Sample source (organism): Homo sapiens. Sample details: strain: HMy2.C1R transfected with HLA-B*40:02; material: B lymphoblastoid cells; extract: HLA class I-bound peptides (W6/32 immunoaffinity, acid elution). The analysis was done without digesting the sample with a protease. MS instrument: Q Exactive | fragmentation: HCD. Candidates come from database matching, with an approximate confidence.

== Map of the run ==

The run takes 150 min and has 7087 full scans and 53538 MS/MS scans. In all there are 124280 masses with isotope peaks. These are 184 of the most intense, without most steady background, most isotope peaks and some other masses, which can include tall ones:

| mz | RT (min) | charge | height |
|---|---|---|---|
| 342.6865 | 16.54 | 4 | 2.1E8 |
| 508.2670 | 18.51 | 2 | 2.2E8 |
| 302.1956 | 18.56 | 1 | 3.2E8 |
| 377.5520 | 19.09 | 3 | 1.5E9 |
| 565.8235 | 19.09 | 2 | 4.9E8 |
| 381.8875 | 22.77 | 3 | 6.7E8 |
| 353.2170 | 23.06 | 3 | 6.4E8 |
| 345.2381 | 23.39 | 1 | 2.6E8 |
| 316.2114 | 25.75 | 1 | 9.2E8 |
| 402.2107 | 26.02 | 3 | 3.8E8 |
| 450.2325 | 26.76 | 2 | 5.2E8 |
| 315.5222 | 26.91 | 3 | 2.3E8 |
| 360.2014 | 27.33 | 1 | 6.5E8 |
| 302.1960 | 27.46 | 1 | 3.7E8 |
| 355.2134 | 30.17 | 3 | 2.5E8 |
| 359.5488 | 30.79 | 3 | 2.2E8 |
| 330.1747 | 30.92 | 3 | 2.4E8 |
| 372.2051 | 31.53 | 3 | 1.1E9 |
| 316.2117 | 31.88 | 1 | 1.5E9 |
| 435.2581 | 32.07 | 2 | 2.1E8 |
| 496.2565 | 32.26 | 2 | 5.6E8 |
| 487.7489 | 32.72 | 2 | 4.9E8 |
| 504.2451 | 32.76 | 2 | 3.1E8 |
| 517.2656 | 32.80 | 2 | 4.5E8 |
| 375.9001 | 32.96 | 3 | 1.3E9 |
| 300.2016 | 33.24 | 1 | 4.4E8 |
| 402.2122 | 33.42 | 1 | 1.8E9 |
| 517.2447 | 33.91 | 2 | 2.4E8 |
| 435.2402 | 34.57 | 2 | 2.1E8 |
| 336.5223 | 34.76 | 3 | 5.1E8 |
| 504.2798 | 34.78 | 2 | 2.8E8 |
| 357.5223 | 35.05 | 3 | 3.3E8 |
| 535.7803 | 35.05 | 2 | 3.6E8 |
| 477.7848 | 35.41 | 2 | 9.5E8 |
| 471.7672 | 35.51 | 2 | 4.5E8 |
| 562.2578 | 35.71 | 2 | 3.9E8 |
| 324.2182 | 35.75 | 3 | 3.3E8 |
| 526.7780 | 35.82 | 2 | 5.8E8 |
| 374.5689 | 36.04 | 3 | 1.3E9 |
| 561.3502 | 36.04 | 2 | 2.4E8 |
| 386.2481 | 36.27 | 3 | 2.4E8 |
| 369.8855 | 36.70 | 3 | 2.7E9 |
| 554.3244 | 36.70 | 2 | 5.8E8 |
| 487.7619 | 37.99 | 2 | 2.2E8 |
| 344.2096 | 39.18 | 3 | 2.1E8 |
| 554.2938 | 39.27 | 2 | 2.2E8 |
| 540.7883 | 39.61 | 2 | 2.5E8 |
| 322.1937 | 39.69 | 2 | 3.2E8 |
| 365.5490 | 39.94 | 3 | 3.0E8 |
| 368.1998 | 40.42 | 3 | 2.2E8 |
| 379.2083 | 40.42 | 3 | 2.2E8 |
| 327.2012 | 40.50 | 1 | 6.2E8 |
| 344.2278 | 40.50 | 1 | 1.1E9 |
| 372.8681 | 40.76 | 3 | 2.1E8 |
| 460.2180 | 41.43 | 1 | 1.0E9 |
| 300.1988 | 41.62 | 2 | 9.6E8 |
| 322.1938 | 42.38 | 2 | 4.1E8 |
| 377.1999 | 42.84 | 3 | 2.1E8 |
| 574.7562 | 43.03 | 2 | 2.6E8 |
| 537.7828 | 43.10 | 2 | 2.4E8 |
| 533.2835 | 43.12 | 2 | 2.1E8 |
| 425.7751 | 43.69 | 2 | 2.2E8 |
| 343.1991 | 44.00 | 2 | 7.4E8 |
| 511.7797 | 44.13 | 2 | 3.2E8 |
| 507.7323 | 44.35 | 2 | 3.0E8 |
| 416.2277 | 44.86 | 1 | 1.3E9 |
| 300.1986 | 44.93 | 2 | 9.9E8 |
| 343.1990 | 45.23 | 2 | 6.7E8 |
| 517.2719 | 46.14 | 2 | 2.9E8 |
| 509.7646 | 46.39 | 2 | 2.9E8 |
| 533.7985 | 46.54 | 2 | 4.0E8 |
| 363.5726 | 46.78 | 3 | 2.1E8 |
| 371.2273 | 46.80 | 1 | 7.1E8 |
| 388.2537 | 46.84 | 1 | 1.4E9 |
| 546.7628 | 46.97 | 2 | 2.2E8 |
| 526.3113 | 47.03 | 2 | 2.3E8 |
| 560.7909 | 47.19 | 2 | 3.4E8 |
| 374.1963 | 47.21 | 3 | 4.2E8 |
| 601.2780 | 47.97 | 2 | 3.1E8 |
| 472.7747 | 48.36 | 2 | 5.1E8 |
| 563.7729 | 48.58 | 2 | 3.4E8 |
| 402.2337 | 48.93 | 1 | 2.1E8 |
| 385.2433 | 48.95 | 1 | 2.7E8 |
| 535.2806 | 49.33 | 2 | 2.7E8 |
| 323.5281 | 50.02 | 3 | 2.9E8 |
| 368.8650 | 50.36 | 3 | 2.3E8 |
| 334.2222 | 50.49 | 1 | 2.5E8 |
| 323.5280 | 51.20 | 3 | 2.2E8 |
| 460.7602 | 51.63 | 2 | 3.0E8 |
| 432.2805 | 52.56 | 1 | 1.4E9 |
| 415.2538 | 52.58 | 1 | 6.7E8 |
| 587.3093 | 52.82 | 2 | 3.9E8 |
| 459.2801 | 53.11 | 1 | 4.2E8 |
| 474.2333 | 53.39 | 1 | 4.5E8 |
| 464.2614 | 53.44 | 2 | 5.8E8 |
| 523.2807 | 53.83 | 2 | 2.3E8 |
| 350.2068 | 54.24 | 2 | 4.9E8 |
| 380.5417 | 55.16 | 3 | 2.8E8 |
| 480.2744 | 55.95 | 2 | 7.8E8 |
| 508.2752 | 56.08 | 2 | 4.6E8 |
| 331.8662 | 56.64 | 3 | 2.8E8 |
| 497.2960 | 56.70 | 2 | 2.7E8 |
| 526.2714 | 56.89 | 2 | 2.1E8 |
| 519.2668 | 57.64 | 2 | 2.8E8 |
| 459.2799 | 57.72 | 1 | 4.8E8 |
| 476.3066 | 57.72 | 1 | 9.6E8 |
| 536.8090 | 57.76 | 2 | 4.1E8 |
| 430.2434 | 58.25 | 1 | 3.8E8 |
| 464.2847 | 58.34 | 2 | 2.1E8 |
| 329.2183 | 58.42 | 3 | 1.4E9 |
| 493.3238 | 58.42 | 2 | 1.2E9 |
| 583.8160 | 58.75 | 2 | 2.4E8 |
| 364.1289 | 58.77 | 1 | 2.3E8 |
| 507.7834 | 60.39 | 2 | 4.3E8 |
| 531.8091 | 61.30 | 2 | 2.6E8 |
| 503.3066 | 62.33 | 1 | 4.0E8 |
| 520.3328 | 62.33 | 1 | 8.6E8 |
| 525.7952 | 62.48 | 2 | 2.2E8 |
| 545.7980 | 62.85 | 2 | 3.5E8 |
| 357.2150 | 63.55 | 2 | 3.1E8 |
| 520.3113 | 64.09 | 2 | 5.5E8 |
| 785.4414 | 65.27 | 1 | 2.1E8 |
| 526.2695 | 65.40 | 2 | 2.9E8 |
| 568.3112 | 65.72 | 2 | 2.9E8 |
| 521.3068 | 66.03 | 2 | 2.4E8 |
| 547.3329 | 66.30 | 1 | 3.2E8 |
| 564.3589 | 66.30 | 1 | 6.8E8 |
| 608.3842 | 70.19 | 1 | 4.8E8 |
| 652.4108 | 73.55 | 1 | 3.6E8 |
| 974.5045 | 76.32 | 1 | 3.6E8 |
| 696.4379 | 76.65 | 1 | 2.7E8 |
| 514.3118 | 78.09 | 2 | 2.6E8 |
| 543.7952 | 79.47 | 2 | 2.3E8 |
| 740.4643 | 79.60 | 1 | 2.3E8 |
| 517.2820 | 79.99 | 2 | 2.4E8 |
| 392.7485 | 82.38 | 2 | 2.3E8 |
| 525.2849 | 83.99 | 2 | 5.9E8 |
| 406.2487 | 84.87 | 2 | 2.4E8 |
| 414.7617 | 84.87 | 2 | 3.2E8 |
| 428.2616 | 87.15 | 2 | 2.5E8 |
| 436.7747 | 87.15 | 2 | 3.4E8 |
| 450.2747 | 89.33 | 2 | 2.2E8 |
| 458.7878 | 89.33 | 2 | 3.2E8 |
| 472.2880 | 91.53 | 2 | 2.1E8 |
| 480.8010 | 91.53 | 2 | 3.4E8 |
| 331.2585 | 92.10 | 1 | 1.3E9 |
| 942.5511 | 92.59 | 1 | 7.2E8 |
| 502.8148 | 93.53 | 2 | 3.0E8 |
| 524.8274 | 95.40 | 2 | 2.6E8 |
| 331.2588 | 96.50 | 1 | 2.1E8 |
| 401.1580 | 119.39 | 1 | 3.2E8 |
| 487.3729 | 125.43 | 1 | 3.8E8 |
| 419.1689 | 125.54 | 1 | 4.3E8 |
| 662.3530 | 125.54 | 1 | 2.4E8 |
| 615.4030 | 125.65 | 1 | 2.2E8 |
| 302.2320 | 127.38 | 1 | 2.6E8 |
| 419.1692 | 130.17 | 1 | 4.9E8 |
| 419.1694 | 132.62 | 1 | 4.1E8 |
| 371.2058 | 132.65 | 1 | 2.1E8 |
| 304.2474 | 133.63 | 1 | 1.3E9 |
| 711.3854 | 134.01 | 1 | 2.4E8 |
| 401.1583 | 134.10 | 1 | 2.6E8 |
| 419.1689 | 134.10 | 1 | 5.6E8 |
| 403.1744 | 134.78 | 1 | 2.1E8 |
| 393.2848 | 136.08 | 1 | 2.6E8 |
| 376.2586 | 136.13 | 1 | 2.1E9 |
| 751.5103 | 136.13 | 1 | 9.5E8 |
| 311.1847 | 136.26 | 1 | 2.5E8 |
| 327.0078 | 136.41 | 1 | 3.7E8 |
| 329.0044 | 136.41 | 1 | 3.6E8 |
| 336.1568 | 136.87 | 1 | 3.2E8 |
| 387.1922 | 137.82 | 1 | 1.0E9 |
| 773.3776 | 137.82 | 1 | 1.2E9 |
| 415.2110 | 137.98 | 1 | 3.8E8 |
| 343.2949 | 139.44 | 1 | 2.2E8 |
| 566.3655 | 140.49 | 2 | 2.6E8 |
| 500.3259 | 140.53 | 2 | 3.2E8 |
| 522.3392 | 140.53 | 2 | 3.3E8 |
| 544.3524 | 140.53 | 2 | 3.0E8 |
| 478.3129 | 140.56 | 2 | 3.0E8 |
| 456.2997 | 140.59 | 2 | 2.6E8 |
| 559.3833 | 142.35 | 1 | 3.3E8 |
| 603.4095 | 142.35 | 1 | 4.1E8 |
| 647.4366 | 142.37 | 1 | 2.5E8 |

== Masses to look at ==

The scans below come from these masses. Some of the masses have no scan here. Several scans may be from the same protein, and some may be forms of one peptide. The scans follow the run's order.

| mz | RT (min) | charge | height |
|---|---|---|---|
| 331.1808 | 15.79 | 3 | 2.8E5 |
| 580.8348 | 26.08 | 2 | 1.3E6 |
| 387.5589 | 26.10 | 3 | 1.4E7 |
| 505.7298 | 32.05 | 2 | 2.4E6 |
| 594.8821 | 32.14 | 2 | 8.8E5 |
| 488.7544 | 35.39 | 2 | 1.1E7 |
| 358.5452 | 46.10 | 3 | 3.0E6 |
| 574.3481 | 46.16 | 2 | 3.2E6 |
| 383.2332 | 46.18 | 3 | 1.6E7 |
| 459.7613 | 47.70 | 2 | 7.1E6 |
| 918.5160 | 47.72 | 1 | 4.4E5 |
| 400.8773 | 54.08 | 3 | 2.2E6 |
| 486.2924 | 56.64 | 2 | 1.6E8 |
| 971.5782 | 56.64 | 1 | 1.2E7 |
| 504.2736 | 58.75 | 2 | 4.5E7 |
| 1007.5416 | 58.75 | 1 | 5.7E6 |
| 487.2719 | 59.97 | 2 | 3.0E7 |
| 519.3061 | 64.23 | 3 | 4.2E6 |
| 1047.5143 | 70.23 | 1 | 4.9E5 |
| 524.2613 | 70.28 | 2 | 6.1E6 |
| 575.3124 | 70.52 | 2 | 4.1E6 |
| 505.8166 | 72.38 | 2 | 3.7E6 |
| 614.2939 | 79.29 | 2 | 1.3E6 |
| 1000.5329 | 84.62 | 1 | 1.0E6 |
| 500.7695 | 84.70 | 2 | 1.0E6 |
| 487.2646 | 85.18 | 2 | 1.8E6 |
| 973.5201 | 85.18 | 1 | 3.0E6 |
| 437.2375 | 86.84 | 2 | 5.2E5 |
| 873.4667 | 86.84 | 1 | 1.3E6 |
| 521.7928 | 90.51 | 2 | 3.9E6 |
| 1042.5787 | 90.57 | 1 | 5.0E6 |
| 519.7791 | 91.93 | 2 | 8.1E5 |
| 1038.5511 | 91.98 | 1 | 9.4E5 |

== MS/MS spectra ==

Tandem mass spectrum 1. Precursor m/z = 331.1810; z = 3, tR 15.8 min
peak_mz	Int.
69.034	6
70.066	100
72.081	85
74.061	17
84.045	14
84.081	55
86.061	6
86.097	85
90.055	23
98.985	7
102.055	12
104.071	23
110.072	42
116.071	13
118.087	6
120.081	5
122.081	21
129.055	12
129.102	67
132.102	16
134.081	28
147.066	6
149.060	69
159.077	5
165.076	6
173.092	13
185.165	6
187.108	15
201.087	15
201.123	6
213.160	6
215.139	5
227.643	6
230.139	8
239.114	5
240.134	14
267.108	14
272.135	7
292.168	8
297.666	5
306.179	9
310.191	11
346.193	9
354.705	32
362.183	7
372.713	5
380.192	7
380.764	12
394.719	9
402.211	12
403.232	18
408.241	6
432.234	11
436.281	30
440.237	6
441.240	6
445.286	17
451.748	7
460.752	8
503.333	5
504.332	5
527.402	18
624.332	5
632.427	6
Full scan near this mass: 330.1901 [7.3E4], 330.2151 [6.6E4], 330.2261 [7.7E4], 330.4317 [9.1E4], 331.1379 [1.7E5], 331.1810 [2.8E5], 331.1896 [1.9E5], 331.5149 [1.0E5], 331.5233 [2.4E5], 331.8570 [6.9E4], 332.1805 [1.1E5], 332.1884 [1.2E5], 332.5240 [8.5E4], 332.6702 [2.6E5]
Peptide matches:
1. HELTGHKVA - 0.90
Explained peaks: 72.08 is imm(V) | 74.06 is imm(T) | 84.05 is imm(E-H2O) | 84.08 is imm(K-NH3) | 86.10 is imm(L/I) | 90.06 is y1 | 102.06 is imm(E) | 110.07 is imm(H) | 227.64 is y4++ | 239.11 is a2 | 267.11 is b2 | 297.67 is y6-H2O++ | 354.71 is y7-NH3++ | 362.18 is b3-H2O | 380.19 is b3 | 402.21 is b7++ | 451.75 is b8++

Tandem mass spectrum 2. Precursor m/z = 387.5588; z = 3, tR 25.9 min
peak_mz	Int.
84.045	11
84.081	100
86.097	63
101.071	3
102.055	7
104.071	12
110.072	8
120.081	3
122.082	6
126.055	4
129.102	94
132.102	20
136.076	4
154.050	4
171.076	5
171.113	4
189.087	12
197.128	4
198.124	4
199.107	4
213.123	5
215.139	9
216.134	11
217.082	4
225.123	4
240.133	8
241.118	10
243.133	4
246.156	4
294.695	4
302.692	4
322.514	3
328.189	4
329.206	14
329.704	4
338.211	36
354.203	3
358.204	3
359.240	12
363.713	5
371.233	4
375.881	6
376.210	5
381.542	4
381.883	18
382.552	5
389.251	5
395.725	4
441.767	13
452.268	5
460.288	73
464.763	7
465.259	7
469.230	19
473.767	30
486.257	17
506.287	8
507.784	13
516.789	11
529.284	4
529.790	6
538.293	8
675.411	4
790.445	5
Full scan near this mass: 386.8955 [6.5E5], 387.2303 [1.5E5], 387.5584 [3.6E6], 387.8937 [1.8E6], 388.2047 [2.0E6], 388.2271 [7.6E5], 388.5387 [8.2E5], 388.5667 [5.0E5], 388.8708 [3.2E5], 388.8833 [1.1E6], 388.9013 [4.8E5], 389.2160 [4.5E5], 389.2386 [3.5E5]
Peptide matches:
1. KELDSKTIRA - 0.99
Explained peaks: 84.05 is imm(E-H2O) | 84.08 is imm(K-NH3) | 86.10 is imm(L/I) | 102.06 is imm(E) | 197.13 is internal TI-H2O | 198.12 is internal SK-H2O | 215.14 is internal TI | 216.13 is internal SK | 225.12 is internal EL-H2O | 240.13 is b2-H2O | 241.12 is b2-NH3 | 243.13 is internal EL | 246.16 is y2 | 294.70 is y5++ | 329.21 is y6-H2O++ | 338.21 is y6++ | 354.20 is b3-NH3 | 359.24 is y3 | 371.23 is b3 | 381.88 is parent-NH3+++ | 395.73 is y7++ | 452.27 is y8++ | 460.29 is y4 | 469.23 is b4-NH3 | 486.26 is b4 | 507.78 is y9-H2O++ | 516.79 is y9++ | 675.41 is y6 | 790.45 is y7

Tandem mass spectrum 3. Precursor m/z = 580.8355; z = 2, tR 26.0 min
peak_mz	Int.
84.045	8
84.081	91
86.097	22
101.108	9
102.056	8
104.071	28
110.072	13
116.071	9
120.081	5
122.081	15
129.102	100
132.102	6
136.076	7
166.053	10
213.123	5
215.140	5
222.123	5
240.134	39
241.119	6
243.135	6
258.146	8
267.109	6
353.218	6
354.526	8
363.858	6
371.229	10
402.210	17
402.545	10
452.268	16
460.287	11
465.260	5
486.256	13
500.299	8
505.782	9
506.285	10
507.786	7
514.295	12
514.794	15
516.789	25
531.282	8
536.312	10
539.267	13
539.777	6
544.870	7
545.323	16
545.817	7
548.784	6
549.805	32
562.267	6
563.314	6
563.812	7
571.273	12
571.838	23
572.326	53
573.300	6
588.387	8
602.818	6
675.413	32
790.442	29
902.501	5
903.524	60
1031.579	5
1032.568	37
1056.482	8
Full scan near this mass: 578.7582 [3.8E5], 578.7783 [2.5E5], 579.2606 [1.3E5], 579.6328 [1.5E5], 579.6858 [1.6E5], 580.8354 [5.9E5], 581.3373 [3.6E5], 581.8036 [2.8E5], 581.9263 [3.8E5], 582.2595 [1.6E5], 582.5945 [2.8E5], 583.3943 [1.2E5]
Same neutral mass as scan 2, in a different charge state and at about the same time. The peaks in common include scan 2's b3, b4, y4, y6, y7, y8++ and y9++.
Peptide matches:
1. KELDSKTIRA - 0.99
Explained peaks: 84.05 is imm(E-H2O) | 84.08 is imm(K-NH3) | 86.10 is imm(L/I) | 101.11 is a1 | 102.06 is imm(E) | 215.14 is internal TI | 240.13 is b2-H2O | 241.12 is b2-NH3 | 243.14 is internal EL | 258.15 is b2 | 353.22 is b3-H2O | 371.23 is b3 | 452.27 is y8++ | 460.29 is y4 | 486.26 is b4 | 507.79 is y9-H2O++ | 516.79 is y9++ | 536.31 is b9++ | 571.84 is parent-H2O++ | 572.33 is parent-NH3++ | 588.39 is y5 | 675.41 is y6 | 790.44 is y7 | 903.52 is y8 | 1032.57 is y9

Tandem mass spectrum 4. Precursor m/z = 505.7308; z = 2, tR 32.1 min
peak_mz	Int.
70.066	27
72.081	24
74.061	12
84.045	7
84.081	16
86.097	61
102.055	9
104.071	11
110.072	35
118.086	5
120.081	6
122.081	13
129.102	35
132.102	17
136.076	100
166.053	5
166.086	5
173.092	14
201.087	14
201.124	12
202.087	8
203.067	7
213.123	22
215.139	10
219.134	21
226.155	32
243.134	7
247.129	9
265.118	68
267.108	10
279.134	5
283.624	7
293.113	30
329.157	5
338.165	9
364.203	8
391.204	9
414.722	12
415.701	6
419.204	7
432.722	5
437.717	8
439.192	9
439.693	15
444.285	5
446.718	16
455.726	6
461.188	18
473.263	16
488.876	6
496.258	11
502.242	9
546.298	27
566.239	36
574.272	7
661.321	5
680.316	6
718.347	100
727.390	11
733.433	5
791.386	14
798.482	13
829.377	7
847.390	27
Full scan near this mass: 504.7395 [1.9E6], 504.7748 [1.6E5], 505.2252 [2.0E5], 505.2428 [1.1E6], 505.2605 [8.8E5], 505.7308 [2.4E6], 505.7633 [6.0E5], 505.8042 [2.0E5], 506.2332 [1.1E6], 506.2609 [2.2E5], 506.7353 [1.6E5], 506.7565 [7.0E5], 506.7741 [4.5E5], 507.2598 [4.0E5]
Peptide matches:
1. YEGDGRNSL - 0.99
Explained peaks: 84.05 is imm(E-H2O) | 86.10 is imm(L/I) | 102.06 is imm(E) | 132.10 is y1 | 136.08 is imm(Y) | 201.12 is y2-H2O | 219.13 is y2 | 265.12 is a2 | 293.11 is b2 | 329.16 is internal DGR | 546.30 is y5 | 661.32 is y6 | 718.35 is y7 | 829.38 is y8-H2O | 847.39 is y8

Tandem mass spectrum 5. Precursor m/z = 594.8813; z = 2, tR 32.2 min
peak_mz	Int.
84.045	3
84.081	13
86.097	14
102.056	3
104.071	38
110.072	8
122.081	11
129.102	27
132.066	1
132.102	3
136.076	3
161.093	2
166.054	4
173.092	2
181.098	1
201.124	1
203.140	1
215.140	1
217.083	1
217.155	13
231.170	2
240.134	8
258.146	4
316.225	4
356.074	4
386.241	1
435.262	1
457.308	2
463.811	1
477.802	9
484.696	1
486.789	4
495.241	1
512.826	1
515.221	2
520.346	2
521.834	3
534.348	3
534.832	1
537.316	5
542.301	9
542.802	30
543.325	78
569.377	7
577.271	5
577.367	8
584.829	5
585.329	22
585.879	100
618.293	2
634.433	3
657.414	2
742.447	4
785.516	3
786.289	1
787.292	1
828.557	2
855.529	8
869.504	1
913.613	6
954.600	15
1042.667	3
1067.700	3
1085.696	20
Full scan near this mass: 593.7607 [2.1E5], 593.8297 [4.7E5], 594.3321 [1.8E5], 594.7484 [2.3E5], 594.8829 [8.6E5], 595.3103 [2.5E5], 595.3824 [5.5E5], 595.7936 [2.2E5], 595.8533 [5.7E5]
Peptide matches: none found

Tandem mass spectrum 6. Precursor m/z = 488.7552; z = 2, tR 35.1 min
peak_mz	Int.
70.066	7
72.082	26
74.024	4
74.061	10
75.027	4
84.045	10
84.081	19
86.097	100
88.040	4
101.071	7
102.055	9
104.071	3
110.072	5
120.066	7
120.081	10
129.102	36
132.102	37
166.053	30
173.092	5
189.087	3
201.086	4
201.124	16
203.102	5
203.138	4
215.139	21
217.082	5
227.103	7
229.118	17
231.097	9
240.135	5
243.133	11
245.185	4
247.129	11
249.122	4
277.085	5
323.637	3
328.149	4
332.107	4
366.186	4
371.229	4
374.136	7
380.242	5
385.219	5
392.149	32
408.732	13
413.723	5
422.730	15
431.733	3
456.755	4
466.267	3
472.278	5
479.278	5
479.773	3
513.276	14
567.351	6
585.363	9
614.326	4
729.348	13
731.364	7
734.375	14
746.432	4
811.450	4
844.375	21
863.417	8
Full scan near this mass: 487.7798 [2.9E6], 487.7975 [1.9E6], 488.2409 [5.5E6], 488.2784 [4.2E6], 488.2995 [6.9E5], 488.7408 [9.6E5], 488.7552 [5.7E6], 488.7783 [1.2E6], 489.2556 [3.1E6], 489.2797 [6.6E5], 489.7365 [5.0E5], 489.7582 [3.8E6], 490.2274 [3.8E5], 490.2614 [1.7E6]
Peptide matches:
1. LEKTLPEM(+15.99) - 0.99
Explained peaks: 70.07 is imm(P) | 74.06 is imm(T) | 84.05 is imm(E-H2O) | 84.08 is imm(K-NH3) | 86.10 is imm(L/I) | 102.06 is imm(E) | 166.05 is y1 | 215.14 is a2 | 231.10 is y2-CH4SO | 243.13 is b2 | 277.09 is y2-H2O | 328.15 is y3-CH4SO | 371.23 is b3 | 374.14 is y3-H2O | 392.15 is y3 | 456.76 is parent-CH4SO++ | 472.28 is b4 | 567.35 is b5-H2O | 585.36 is b5 | 734.38 is y6 | 811.45 is b7 | 863.42 is y7

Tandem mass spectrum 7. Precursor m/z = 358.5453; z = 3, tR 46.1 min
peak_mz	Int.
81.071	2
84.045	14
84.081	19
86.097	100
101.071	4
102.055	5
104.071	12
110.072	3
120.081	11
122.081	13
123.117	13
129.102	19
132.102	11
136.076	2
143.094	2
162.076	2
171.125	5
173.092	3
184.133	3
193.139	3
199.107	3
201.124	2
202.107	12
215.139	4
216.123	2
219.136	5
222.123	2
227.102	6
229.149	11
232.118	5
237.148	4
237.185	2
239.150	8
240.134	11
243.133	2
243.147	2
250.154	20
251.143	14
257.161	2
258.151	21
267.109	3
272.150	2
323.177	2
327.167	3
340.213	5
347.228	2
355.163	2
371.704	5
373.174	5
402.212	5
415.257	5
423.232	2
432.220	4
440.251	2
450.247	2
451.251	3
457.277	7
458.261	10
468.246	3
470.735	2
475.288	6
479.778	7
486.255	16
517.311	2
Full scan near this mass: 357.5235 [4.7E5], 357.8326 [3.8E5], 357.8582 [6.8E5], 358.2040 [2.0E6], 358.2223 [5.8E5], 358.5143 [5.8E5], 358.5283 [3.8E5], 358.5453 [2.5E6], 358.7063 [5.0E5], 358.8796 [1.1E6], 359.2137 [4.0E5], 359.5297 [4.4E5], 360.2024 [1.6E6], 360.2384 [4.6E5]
Peptide matches:
1. KEDLIQKSL - 0.99
Explained peaks: 84.05 is imm(E-H2O) | 84.08 is imm(K-NH3) | 86.10 is imm(L/I) | 101.07 is imm(Q) | 102.06 is imm(E) | 132.10 is y1 | 201.12 is y2-H2O | 219.14 is y2 | 240.13 is b2-H2O | 347.23 is y3 | 355.16 is b3-H2O | 373.17 is b3 | 457.28 is y4-H2O | 458.26 is y4-NH3 | 468.25 is b4-H2O | 475.29 is y4 | 486.26 is b4

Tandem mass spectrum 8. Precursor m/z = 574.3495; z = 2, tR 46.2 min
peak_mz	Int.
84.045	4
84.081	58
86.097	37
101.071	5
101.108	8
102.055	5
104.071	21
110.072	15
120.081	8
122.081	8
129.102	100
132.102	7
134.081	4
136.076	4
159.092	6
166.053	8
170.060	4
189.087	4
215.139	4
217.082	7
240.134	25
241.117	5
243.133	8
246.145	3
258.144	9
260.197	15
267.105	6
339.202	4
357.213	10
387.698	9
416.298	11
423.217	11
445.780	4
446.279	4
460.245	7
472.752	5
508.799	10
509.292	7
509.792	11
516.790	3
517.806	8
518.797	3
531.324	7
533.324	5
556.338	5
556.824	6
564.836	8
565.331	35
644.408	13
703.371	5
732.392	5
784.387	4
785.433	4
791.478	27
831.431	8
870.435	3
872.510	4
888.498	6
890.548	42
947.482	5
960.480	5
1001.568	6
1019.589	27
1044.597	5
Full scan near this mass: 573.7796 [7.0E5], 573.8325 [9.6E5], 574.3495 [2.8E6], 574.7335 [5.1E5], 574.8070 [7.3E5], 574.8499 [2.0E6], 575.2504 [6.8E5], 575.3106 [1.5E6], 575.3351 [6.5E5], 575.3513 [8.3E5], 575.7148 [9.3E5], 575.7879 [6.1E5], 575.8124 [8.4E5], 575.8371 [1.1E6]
Peptide matches:
1. KEVFLDRKL - 0.90
Explained peaks: 84.05 is imm(E-H2O) | 84.08 is imm(K-NH3) | 86.10 is imm(L/I) | 101.11 is a1 | 102.06 is imm(E) | 120.08 is imm(F) | 132.10 is y1 | 240.13 is b2-H2O | 241.12 is b2-NH3 | 258.14 is b2 | 260.20 is y2 | 339.20 is b3-H2O | 357.21 is b3 | 416.30 is y3 | 445.78 is y7++ | 446.28 is y7++ 13C | 508.80 is b8++ | 531.32 is y4 | 644.41 is y5 | 732.39 is b6 | 791.48 is y6 | 888.50 is b7 | 890.55 is y7 | 1001.57 is y8-H2O | 1019.59 is y8

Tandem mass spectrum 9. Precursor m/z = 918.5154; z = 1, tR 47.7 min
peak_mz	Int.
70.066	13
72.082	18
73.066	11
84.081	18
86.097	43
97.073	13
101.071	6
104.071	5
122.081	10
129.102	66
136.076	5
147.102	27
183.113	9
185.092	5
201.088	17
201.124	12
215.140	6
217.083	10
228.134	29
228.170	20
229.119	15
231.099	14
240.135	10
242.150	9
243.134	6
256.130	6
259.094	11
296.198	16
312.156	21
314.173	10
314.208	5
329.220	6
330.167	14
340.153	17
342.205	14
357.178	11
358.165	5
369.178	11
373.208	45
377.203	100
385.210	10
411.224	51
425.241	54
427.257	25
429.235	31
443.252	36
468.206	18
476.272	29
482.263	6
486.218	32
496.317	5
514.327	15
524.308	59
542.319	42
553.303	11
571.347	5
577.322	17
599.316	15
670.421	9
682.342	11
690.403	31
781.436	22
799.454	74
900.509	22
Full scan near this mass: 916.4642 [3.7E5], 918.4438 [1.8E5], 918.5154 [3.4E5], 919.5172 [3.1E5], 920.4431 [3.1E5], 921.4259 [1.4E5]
Peptide matches:
1. IDITVKET - 0.99
Explained peaks: 72.08 is imm(V) | 84.08 is imm(K-NH3) | 86.10 is imm(L/I) | 201.12 is a2 | 215.14 is internal IT | 228.17 is internal VK | 229.12 is b2 | 231.10 is y2-H2O | 312.16 is internal DIT-H2O | 314.21 is a3 | 329.22 is internal TVK | 330.17 is internal DIT | 342.21 is b3 | 377.20 is y3 | 425.24 is b4-H2O | 429.24 is internal DITV | 443.25 is b4 | 476.27 is y4 | 514.33 is a5 | 524.31 is b5-H2O | 542.32 is b5 | 577.32 is y5 | 670.42 is b6 | 690.40 is y6 | 781.44 is b7-H2O | 799.45 is b7 | 900.51 is parent-H2O

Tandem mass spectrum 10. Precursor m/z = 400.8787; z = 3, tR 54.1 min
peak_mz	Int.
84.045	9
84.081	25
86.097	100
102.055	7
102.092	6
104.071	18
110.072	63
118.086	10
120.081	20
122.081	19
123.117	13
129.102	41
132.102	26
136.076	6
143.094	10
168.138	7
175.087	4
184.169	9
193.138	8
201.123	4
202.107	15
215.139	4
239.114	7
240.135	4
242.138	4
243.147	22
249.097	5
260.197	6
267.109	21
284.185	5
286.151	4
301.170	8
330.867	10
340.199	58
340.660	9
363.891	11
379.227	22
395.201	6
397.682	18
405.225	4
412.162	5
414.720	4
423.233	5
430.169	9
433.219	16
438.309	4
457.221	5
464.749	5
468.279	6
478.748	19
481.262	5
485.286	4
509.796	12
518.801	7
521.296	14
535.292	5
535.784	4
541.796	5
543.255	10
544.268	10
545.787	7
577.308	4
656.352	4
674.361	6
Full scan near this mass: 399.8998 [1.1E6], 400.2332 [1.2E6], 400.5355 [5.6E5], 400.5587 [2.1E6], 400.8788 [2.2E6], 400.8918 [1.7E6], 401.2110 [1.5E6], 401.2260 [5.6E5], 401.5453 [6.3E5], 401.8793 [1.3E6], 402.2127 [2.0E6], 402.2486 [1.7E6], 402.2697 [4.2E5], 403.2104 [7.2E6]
Peptide matches:
1. HEYIHNFKL - 0.99
Explained peaks: 84.05 is imm(E-H2O) | 84.08 is imm(K-NH3) | 86.10 is imm(L/I) | 102.06 is imm(E) | 110.07 is imm(H) | 120.08 is imm(F) | 132.10 is y1 | 136.08 is imm(Y) | 239.11 is a2 | 249.10 is b2-H2O | 260.20 is y2 | 267.11 is b2 | 340.66 is b5++ | 395.20 is parent-NH3+++ | 397.68 is b6++ | 412.16 is b3-H2O | 430.17 is b3 | 543.26 is b4

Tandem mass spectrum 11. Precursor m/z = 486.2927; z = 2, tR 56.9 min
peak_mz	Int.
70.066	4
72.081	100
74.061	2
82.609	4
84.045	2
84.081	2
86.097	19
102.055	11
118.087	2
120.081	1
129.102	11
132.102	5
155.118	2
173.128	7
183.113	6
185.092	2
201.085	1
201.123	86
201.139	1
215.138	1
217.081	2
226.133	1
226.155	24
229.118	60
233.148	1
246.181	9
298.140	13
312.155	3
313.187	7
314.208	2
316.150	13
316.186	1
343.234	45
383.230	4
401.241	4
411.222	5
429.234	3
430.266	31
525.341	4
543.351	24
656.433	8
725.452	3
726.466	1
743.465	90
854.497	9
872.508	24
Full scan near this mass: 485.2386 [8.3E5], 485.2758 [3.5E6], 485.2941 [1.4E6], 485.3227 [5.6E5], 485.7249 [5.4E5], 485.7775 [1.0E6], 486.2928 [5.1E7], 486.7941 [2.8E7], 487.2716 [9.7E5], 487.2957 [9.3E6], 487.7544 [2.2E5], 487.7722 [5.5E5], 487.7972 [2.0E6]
Peptide matches:
1. VESIISPKV - 0.99
Explained peaks: 70.07 is imm(P) | 72.08 is imm(V) | 84.05 is imm(E-H2O) | 84.08 is imm(K-NH3) | 86.10 is imm(L/I) | 102.06 is imm(E) | 118.09 is y1 | 185.09 is internal SP | 201.12 is a2 | 217.08 is internal ES | 226.16 is internal PK | 229.12 is b2 | 246.18 is y2 | 298.14 is b3-H2O | 313.19 is internal SPK | 314.21 is internal SII | 316.15 is b3 | 343.23 is y3 | 401.24 is a4 | 411.22 is b4-H2O | 429.23 is b4 | 430.27 is y4 | 525.34 is y5-H2O | 543.35 is y5 | 656.43 is y6 | 725.45 is y7-H2O | 743.47 is y7 | 854.50 is b8 | 872.51 is y8

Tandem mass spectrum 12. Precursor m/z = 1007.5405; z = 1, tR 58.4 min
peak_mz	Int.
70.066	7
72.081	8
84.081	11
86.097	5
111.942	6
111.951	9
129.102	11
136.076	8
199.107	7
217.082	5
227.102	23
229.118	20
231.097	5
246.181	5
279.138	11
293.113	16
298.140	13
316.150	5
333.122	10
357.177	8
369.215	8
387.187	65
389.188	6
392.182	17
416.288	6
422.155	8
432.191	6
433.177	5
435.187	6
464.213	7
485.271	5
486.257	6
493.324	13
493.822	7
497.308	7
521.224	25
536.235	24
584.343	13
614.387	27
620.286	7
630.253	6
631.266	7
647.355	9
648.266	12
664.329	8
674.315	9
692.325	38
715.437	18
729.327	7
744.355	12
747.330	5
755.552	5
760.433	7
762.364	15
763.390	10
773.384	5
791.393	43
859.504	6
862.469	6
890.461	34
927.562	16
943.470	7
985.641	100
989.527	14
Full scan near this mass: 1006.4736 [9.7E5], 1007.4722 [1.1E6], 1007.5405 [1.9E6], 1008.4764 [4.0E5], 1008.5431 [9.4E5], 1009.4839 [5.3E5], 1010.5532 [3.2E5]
Peptide matches:
1. YETPTGIKV - 0.95
Explained peaks: 70.07 is imm(P) | 72.08 is imm(V) | 84.08 is imm(K-NH3) | 86.10 is imm(L/I) | 136.08 is imm(Y) | 246.18 is y2 | 293.11 is b2 | 357.18 is internal TPTG | 369.22 is internal PTGI | 416.29 is y4 | 497.31 is internal PTGIK | 614.39 is y6 | 631.27 is b6-H2O | 715.44 is y7 | 744.36 is b7-H2O | 762.36 is b7 | 862.47 is a8 | 890.46 is b8 | 989.53 is parent-H2O
Likely co-fragmented peptide: SEVQGM(+15.99)VEL (1+, m/z 1007.47): 217.08 is b2 | 316.15 is b3 | 648.27 is b6 | 692.33 is y6 | 747.33 is b7 | 791.39 is y7

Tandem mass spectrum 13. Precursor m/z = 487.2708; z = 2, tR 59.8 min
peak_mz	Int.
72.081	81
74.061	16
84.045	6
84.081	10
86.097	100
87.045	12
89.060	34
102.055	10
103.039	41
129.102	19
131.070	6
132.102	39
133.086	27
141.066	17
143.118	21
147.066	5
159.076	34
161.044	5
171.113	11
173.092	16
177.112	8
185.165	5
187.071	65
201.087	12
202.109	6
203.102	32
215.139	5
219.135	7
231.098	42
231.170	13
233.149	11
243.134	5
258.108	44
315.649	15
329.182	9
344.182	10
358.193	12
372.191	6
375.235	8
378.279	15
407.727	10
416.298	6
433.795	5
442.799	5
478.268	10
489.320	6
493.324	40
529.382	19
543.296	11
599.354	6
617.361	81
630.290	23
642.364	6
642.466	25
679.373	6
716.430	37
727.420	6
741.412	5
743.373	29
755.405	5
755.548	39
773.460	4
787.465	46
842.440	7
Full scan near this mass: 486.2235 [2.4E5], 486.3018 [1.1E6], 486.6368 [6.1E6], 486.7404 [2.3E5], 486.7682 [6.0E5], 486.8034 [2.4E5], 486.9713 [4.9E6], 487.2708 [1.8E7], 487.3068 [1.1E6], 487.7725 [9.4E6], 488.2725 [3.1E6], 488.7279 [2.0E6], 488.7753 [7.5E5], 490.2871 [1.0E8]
Peptide matches:
1. GEAVELRSL - 0.95
Explained peaks: 72.08 is imm(V) | 84.05 is imm(E-H2O) | 86.10 is imm(L/I) | 102.06 is imm(E) | 132.10 is y1 | 143.12 is internal AV-CO | 159.08 is a2 | 171.11 is internal AV | 173.09 is internal EA-CO | 187.07 is b2 | 201.09 is internal EA | 215.14 is internal EL-CO | 219.14 is y2 | 243.13 is internal EL | 258.11 is b3 | 375.24 is y3 | 478.27 is parent-H2O++ | 599.35 is y5-H2O | 617.36 is y5 | 716.43 is y6 | 755.41 is b7 | 787.47 is y7 | 842.44 is b8

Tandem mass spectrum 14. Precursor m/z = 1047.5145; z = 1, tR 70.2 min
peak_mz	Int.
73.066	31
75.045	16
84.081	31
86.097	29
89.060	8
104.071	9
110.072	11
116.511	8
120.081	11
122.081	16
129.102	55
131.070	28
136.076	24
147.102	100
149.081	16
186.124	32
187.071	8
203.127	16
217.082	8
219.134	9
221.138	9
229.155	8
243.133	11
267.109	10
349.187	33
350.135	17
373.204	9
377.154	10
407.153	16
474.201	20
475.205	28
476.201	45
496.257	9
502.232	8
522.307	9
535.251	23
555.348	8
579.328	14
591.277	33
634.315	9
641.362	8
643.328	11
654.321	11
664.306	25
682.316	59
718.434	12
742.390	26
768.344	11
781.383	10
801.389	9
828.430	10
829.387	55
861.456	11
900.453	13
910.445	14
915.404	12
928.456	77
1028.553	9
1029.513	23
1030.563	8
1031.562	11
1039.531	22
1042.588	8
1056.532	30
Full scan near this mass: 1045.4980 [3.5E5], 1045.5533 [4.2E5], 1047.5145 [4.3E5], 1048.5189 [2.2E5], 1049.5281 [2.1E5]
Peptide matches:
1. GEYGKFFVT - 0.99
Explained peaks: 84.08 is imm(K-NH3) | 120.08 is imm(F) | 136.08 is imm(Y) | 187.07 is b2 | 219.13 is y2 | 349.19 is internal YGK | 350.14 is b3 | 407.15 is b4 | 496.26 is internal YGKF | 522.31 is internal KFFV | 535.25 is b5 | 641.36 is y5 | 654.32 is a6 | 664.31 is b6-H2O | 682.32 is b6 | 801.39 is a7 | 829.39 is b7 | 861.46 is y7 | 910.45 is b8-H2O | 928.46 is b8 | 1029.51 is parent-H2O

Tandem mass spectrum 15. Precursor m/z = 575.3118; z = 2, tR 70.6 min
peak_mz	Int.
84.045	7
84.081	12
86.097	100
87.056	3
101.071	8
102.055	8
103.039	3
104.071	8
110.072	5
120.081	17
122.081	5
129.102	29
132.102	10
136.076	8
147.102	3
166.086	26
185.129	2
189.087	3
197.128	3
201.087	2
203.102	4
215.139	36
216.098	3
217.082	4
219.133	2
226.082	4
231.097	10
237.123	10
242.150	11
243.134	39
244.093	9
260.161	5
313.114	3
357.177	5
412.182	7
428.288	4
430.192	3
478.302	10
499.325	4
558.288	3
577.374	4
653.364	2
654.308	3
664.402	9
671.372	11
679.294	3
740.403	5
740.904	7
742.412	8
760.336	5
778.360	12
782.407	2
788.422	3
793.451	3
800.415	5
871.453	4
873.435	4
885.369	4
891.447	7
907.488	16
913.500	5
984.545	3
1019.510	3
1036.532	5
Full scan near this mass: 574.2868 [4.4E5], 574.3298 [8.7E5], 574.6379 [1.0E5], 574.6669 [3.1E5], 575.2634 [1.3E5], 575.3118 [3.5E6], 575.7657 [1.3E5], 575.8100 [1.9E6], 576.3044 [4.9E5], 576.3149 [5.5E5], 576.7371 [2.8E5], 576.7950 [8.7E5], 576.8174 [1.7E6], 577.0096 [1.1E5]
Peptide matches:
1. IENESVKIAF - 0.99
Explained peaks: 84.05 is imm(E-H2O) | 84.08 is imm(K-NH3) | 86.10 is imm(L/I) | 87.06 is imm(N) | 102.06 is imm(E) | 120.08 is imm(F) | 166.09 is y1 | 185.13 is internal IA | 189.09 is internal ES-CO | 215.14 is a2 | 216.10 is internal EN-CO | 217.08 is internal ES | 226.08 is internal EN-H2O | 237.12 is y2 | 243.13 is b2 | 244.09 is internal EN | 357.18 is b3 | 428.29 is internal SVKI | 430.19 is internal NESV | 478.30 is y4 | 577.37 is y5 | 654.31 is b6-H2O | 664.40 is y6 | 782.41 is b7-H2O | 793.45 is y7 | 800.42 is b7 | 907.49 is y8 | 913.50 is b8 | 984.55 is b9 | 1019.51 is y9-NH3 | 1036.53 is y9

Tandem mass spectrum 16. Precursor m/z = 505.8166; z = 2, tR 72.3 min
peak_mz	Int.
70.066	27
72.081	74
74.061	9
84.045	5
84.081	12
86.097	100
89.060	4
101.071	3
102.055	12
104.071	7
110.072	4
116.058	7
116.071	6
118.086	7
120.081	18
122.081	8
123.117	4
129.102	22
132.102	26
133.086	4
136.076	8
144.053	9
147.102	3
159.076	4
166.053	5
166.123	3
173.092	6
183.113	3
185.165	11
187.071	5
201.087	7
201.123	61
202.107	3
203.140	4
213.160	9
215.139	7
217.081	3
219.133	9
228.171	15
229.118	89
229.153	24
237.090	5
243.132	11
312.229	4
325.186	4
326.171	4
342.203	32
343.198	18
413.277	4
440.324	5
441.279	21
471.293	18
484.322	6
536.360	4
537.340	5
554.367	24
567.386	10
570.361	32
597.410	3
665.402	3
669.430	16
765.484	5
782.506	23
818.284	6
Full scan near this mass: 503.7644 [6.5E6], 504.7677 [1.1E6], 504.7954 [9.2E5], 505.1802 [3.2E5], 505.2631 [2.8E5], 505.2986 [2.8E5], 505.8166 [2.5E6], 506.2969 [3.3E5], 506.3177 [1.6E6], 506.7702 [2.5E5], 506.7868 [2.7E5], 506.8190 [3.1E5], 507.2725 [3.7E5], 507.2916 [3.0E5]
Peptide matches:
1. VELVVKNPL - 0.99
Explained peaks: 70.07 is imm(P) | 72.08 is imm(V) | 84.05 is imm(E-H2O) | 84.08 is imm(K-NH3) | 86.10 is imm(L/I) | 102.06 is imm(E) | 132.10 is y1 | 185.17 is internal LV-CO | 201.12 is a2 | 213.16 is internal LV | 215.14 is internal EL-CO | 228.17 is internal VK | 229.12 is b2 | 229.15 is y2 | 243.13 is internal EL | 312.23 is internal LVV | 325.19 is y3-H2O | 326.17 is y3-NH3 | 342.20 is b3 | 343.20 is y3 | 440.32 is internal LVVK | 471.29 is y4 | 570.36 is y5 | 669.43 is y6 | 765.48 is y7-NH3

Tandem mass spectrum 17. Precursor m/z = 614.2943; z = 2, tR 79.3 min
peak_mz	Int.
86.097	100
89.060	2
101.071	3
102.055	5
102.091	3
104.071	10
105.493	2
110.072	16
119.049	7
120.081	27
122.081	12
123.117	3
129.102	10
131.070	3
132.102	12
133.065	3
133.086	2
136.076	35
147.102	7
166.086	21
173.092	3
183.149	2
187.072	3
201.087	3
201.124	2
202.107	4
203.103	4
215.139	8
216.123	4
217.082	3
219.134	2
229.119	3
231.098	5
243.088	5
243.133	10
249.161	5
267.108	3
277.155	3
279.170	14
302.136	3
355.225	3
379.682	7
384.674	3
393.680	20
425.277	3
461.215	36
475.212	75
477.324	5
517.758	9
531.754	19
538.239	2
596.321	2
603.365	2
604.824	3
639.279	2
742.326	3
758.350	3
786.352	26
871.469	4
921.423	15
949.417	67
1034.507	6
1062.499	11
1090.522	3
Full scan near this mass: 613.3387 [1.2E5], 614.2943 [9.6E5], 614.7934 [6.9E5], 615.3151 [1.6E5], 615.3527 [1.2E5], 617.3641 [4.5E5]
Peptide matches:
1. HERDTFYIF - 0.99
Explained peaks: 86.10 is imm(L/I) | 102.06 is imm(E) | 110.07 is imm(H) | 120.08 is imm(F) | 136.08 is imm(Y) | 166.09 is y1 | 217.08 is internal DT | 249.16 is internal YI-CO | 267.11 is b2 | 277.16 is internal YI | 279.17 is y2 | 384.67 is b6-H2O++ | 393.68 is b6++ | 475.21 is b7++ | 531.75 is b8++ | 538.24 is b4 | 639.28 is b5 | 786.35 is b6 | 921.42 is a7 | 949.42 is b7 | 1034.51 is a8 | 1062.50 is b8 | 1090.52 is y8

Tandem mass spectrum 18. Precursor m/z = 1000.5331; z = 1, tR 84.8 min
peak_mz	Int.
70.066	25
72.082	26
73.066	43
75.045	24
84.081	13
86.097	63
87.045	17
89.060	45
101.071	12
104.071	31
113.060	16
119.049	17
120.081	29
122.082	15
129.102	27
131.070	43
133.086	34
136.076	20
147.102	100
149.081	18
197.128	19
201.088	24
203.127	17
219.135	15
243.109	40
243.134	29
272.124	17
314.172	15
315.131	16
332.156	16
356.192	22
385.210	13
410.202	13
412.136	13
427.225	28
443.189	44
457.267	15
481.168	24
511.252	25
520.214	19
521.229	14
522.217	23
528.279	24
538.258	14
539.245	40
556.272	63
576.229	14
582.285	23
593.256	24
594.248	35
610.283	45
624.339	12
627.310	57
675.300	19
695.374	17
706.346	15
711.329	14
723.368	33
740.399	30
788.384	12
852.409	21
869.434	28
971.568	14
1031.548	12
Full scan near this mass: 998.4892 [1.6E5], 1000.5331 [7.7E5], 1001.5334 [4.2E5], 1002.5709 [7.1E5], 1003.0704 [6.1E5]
Peptide matches:
1. AENQLALEL - 0.99
Explained peaks: 86.10 is imm(L/I) | 101.07 is imm(Q) | 201.09 is b2 | 243.13 is y2-H2O | 314.17 is internal ALE | 315.13 is b3 | 356.19 is internal NQL | 443.19 is b4 | 528.28 is a5 | 538.26 is b5-H2O | 539.25 is b5-NH3 | 556.27 is b5 | 610.28 is b6-NH3 | 627.31 is b6 | 723.37 is b7-NH3 | 740.40 is b7 | 852.41 is b8-NH3 | 869.43 is b8

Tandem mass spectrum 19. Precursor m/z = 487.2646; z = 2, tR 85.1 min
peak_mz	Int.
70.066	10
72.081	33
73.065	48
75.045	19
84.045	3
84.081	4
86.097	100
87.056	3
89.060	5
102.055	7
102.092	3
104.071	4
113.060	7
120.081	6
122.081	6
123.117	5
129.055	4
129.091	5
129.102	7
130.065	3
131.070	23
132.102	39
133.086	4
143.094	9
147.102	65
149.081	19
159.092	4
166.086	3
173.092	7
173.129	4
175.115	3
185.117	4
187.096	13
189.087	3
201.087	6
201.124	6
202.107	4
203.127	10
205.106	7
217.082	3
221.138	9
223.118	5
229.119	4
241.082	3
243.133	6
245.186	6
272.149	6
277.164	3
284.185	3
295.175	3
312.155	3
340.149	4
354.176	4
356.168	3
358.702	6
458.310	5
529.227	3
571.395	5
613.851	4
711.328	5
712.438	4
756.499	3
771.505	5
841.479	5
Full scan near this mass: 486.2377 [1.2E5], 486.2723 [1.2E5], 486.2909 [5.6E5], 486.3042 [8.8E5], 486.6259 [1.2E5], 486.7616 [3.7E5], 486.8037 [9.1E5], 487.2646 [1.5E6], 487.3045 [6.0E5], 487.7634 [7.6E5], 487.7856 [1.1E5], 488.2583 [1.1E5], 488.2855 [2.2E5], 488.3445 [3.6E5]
Peptide matches:
1. EEVGNISIL - 0.85
Explained peaks: 72.08 is imm(V) | 84.05 is imm(E-H2O) | 86.10 is imm(L/I) | 87.06 is imm(N) | 102.06 is a1 | 132.10 is y1 | 241.08 is b2-H2O | 245.19 is y2 | 340.15 is b3-H2O | 529.23 is b5 | 711.33 is b7-H2O

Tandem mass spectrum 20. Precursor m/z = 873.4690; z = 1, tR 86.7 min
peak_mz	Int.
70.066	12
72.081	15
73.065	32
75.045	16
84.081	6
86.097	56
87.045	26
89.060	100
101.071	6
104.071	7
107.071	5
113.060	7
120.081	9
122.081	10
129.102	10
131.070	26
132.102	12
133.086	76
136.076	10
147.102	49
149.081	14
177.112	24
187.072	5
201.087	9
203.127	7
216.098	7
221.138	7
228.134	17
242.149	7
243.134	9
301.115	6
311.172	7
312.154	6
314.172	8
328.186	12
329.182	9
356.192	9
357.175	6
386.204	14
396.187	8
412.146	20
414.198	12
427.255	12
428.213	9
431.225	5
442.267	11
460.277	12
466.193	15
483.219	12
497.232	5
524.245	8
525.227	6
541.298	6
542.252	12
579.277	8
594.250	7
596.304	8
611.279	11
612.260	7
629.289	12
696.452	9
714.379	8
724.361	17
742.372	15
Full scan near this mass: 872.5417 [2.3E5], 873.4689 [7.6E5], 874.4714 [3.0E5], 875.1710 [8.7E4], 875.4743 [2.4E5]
Peptide matches:
1. GEGGLQSLL - 0.98
Explained peaks: 86.10 is imm(L/I) | 101.07 is imm(Q) | 132.10 is y1 | 187.07 is b2 | 216.10 is a3 | 228.13 is internal GGL | 301.12 is b4 | 311.17 is internal LQS-H2O | 329.18 is internal LQS | 356.19 is internal GGLQ | 357.18 is internal EGGL | 386.20 is a5 | 396.19 is b5-H2O | 414.20 is b5 | 442.27 is y4-H2O | 460.28 is y4 | 524.25 is b6-H2O | 525.23 is b6-NH3 | 542.25 is b6 | 611.28 is b7-H2O | 612.26 is b7-NH3 | 629.29 is b7 | 714.38 is a8 | 724.36 is b8-H2O | 742.37 is b8

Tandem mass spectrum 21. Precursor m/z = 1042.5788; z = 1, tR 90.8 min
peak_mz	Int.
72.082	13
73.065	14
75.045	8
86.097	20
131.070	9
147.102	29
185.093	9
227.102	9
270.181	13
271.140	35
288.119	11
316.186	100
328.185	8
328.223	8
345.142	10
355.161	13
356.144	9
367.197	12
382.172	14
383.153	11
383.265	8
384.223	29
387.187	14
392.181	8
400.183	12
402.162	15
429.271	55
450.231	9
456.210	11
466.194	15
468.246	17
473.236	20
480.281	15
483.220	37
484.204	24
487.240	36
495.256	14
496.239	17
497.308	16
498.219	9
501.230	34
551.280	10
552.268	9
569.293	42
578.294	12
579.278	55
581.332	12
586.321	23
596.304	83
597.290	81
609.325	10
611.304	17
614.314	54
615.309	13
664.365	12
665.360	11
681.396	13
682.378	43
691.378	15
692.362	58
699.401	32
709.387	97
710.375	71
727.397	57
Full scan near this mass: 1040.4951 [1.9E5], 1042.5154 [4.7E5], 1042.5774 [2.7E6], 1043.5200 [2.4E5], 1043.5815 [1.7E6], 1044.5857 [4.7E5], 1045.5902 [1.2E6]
Peptide matches:
1. TENGVLLPSL - 0.99
Explained peaks: 72.08 is imm(V) | 86.10 is imm(L/I) | 185.09 is internal PS | 270.18 is internal GVL | 271.14 is internal NGV | 316.19 is y3 | 345.14 is b3 | 383.27 is internal GVLL | 384.22 is internal NGVL | 400.18 is internal ENGV | 402.16 is b4 | 429.27 is y4 | 473.24 is a5 | 483.22 is b5-H2O | 484.20 is b5-NH3 | 501.23 is b5 | 586.32 is a6 | 596.30 is b6-H2O | 597.29 is b6-NH3 | 614.31 is b6 | 699.40 is a7 | 709.39 is b7-H2O | 710.38 is b7-NH3 | 727.40 is b7

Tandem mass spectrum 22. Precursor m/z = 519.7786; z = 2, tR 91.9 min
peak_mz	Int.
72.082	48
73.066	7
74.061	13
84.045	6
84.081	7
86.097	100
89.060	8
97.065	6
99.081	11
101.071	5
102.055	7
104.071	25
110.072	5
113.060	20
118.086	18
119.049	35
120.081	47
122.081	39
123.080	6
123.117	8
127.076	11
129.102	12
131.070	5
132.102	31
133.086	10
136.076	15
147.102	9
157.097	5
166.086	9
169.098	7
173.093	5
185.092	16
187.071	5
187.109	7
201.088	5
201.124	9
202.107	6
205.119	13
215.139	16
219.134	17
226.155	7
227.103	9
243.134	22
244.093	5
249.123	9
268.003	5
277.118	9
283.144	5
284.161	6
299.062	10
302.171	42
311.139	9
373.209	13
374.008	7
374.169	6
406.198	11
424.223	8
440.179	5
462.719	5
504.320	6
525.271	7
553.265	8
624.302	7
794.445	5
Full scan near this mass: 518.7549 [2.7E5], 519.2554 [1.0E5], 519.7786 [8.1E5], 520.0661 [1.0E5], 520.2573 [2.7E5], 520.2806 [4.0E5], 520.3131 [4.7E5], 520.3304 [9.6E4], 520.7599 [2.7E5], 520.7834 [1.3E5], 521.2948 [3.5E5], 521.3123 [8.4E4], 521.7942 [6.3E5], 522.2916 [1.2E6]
Peptide matches:
1. LEYFIAPSV - 0.99
Explained peaks: 72.08 is imm(V) | 84.05 is imm(E-H2O) | 86.10 is imm(L/I) | 102.06 is imm(E) | 118.09 is y1 | 120.08 is imm(F) | 136.08 is imm(Y) | 157.10 is internal PS-CO | 169.10 is internal AP | 185.09 is internal PS | 187.11 is y2-H2O | 205.12 is y2 | 215.14 is a2 | 243.13 is b2 | 283.14 is internal YF-CO | 284.16 is y3-H2O | 302.17 is y3 | 311.14 is internal YF | 373.21 is y4 | 406.20 is b3 | 424.22 is internal YFI | 440.18 is internal EYF | 525.27 is a4 | 553.27 is b4

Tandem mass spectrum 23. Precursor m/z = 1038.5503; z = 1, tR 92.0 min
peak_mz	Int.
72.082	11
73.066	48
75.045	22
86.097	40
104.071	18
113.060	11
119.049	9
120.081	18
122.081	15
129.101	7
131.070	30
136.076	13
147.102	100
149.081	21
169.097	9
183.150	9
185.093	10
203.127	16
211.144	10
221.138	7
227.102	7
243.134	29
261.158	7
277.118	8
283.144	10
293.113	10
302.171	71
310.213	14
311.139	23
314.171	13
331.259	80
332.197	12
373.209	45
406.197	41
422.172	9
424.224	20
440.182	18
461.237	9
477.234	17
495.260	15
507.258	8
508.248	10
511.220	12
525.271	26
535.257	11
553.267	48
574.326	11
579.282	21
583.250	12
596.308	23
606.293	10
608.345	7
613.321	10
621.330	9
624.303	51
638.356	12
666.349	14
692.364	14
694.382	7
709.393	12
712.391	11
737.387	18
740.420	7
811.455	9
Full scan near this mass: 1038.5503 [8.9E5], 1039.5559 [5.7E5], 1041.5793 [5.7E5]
The same neutral mass as scan 22, at another charge and at about the same time. Shared peaks include that scan's b2, b3, b4, y3 and y4.
Peptide matches:
1. LEYFIAPSV - 0.98
Explained peaks: 72.08 is imm(V) | 86.10 is imm(L/I) | 120.08 is imm(F) | 136.08 is imm(Y) | 243.13 is b2 | 302.17 is y3 | 332.20 is internal FIA | 373.21 is y4 | 406.20 is b3 | 422.17 is internal EYF-H2O | 424.22 is internal YFI | 440.18 is internal EYF | 495.26 is internal YFIA | 525.27 is a4 | 535.26 is b4-H2O | 553.27 is b4 | 638.36 is a5 | 666.35 is b5 | 709.39 is a6 | 737.39 is b6

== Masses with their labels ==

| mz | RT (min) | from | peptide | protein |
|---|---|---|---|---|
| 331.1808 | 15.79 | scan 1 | HELTGHKVA | PRKAA1 |
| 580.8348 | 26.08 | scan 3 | KELDSKTIRA | RAD21 |
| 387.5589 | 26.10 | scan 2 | KELDSKTIRA | RAD21 |
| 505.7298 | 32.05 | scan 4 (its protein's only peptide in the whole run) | YEGDGRNSL | KBTBD8 (rests on one peptide) |
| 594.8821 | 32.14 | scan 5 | not assigned | - |
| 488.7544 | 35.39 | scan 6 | LEKTLPEM(+15.99) | ARHGAP17 |
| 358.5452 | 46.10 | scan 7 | KEDLIQKSL | USP33 |
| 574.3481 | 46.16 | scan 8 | KEVFLDRKL | USP33 |
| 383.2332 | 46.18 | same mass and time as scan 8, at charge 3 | KEVFLDRKL | USP33 |
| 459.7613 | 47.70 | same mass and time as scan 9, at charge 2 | IDITVKET | RAD21 |
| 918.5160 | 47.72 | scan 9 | IDITVKET | RAD21 |
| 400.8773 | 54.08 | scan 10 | HEYIHNFKL | MAPRE2 |
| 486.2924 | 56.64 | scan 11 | VESIISPKV | RAD21 |
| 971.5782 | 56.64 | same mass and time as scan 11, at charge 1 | VESIISPKV | RAD21 |
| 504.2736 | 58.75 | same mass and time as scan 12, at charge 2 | YETPTGIKV | TRAPPC1 |
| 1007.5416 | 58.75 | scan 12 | YETPTGIKV | TRAPPC1 |
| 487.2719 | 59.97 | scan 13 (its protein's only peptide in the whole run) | GEAVELRSL | PRXL2B (rests on one peptide) |
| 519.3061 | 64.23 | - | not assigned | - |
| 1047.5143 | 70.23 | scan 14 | GEYGKFFVT | ARHGAP17 |
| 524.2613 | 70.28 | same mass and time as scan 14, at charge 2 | GEYGKFFVT | ARHGAP17 |
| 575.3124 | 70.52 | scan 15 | IENESVKIAF | ELP2 |
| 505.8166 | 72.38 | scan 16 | VELVVKNPL | TRAPPC1 |
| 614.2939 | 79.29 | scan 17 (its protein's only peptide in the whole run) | HERDTFYIF | TM9SF2 (rests on one peptide) |
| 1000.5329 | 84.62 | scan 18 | AENQLALEL | ARHGAP17 |
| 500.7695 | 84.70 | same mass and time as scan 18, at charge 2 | AENQLALEL | ARHGAP17 |
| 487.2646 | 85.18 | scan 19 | EEVGNISIL | RAD21 |
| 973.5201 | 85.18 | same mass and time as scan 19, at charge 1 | EEVGNISIL | RAD21 |
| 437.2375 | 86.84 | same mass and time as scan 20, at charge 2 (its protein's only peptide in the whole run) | GEGGLQSLL | ADRM1 (rests on one peptide) |
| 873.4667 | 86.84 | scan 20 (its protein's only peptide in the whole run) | GEGGLQSLL | ADRM1 (rests on one peptide) |
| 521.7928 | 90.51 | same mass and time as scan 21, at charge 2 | TENGVLLPSL | NELFB |
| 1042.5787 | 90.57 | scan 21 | TENGVLLPSL | NELFB |
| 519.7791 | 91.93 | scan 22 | LEYFIAPSV | ZWILCH |
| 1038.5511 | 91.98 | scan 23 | LEYFIAPSV | ZWILCH |

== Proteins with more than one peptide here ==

- Scans 2, 3, 9, 11 and 19: 4 peptides of Double-strand-break repair protein rad21 homolog (RAD21, O60216). These scans cover residues 41-49, 147-155, 309-316 and 330-339 of its 631 residues.
- Scans 6, 14 and 18: 3 peptides of Rho GTPase-activating protein 17 (ARHGAP17, Q68EM7). These scans cover residues 100-108, 206-214 and 230-237 of its 881 residues.
- Scans 7 and 8: 2 peptides of Ubiquitin carboxyl-terminal hydrolase 33 (USP33, Q8TEY7). These scans cover residues 50-58 and 119-127 of its 942 residues.
- Scans 12 and 16: 2 peptides of Trafficking protein particle complex subunit 1 (TRAPPC1, Q9Y5R8). These scans cover residues 74-82 and 106-114 of its 145 residues.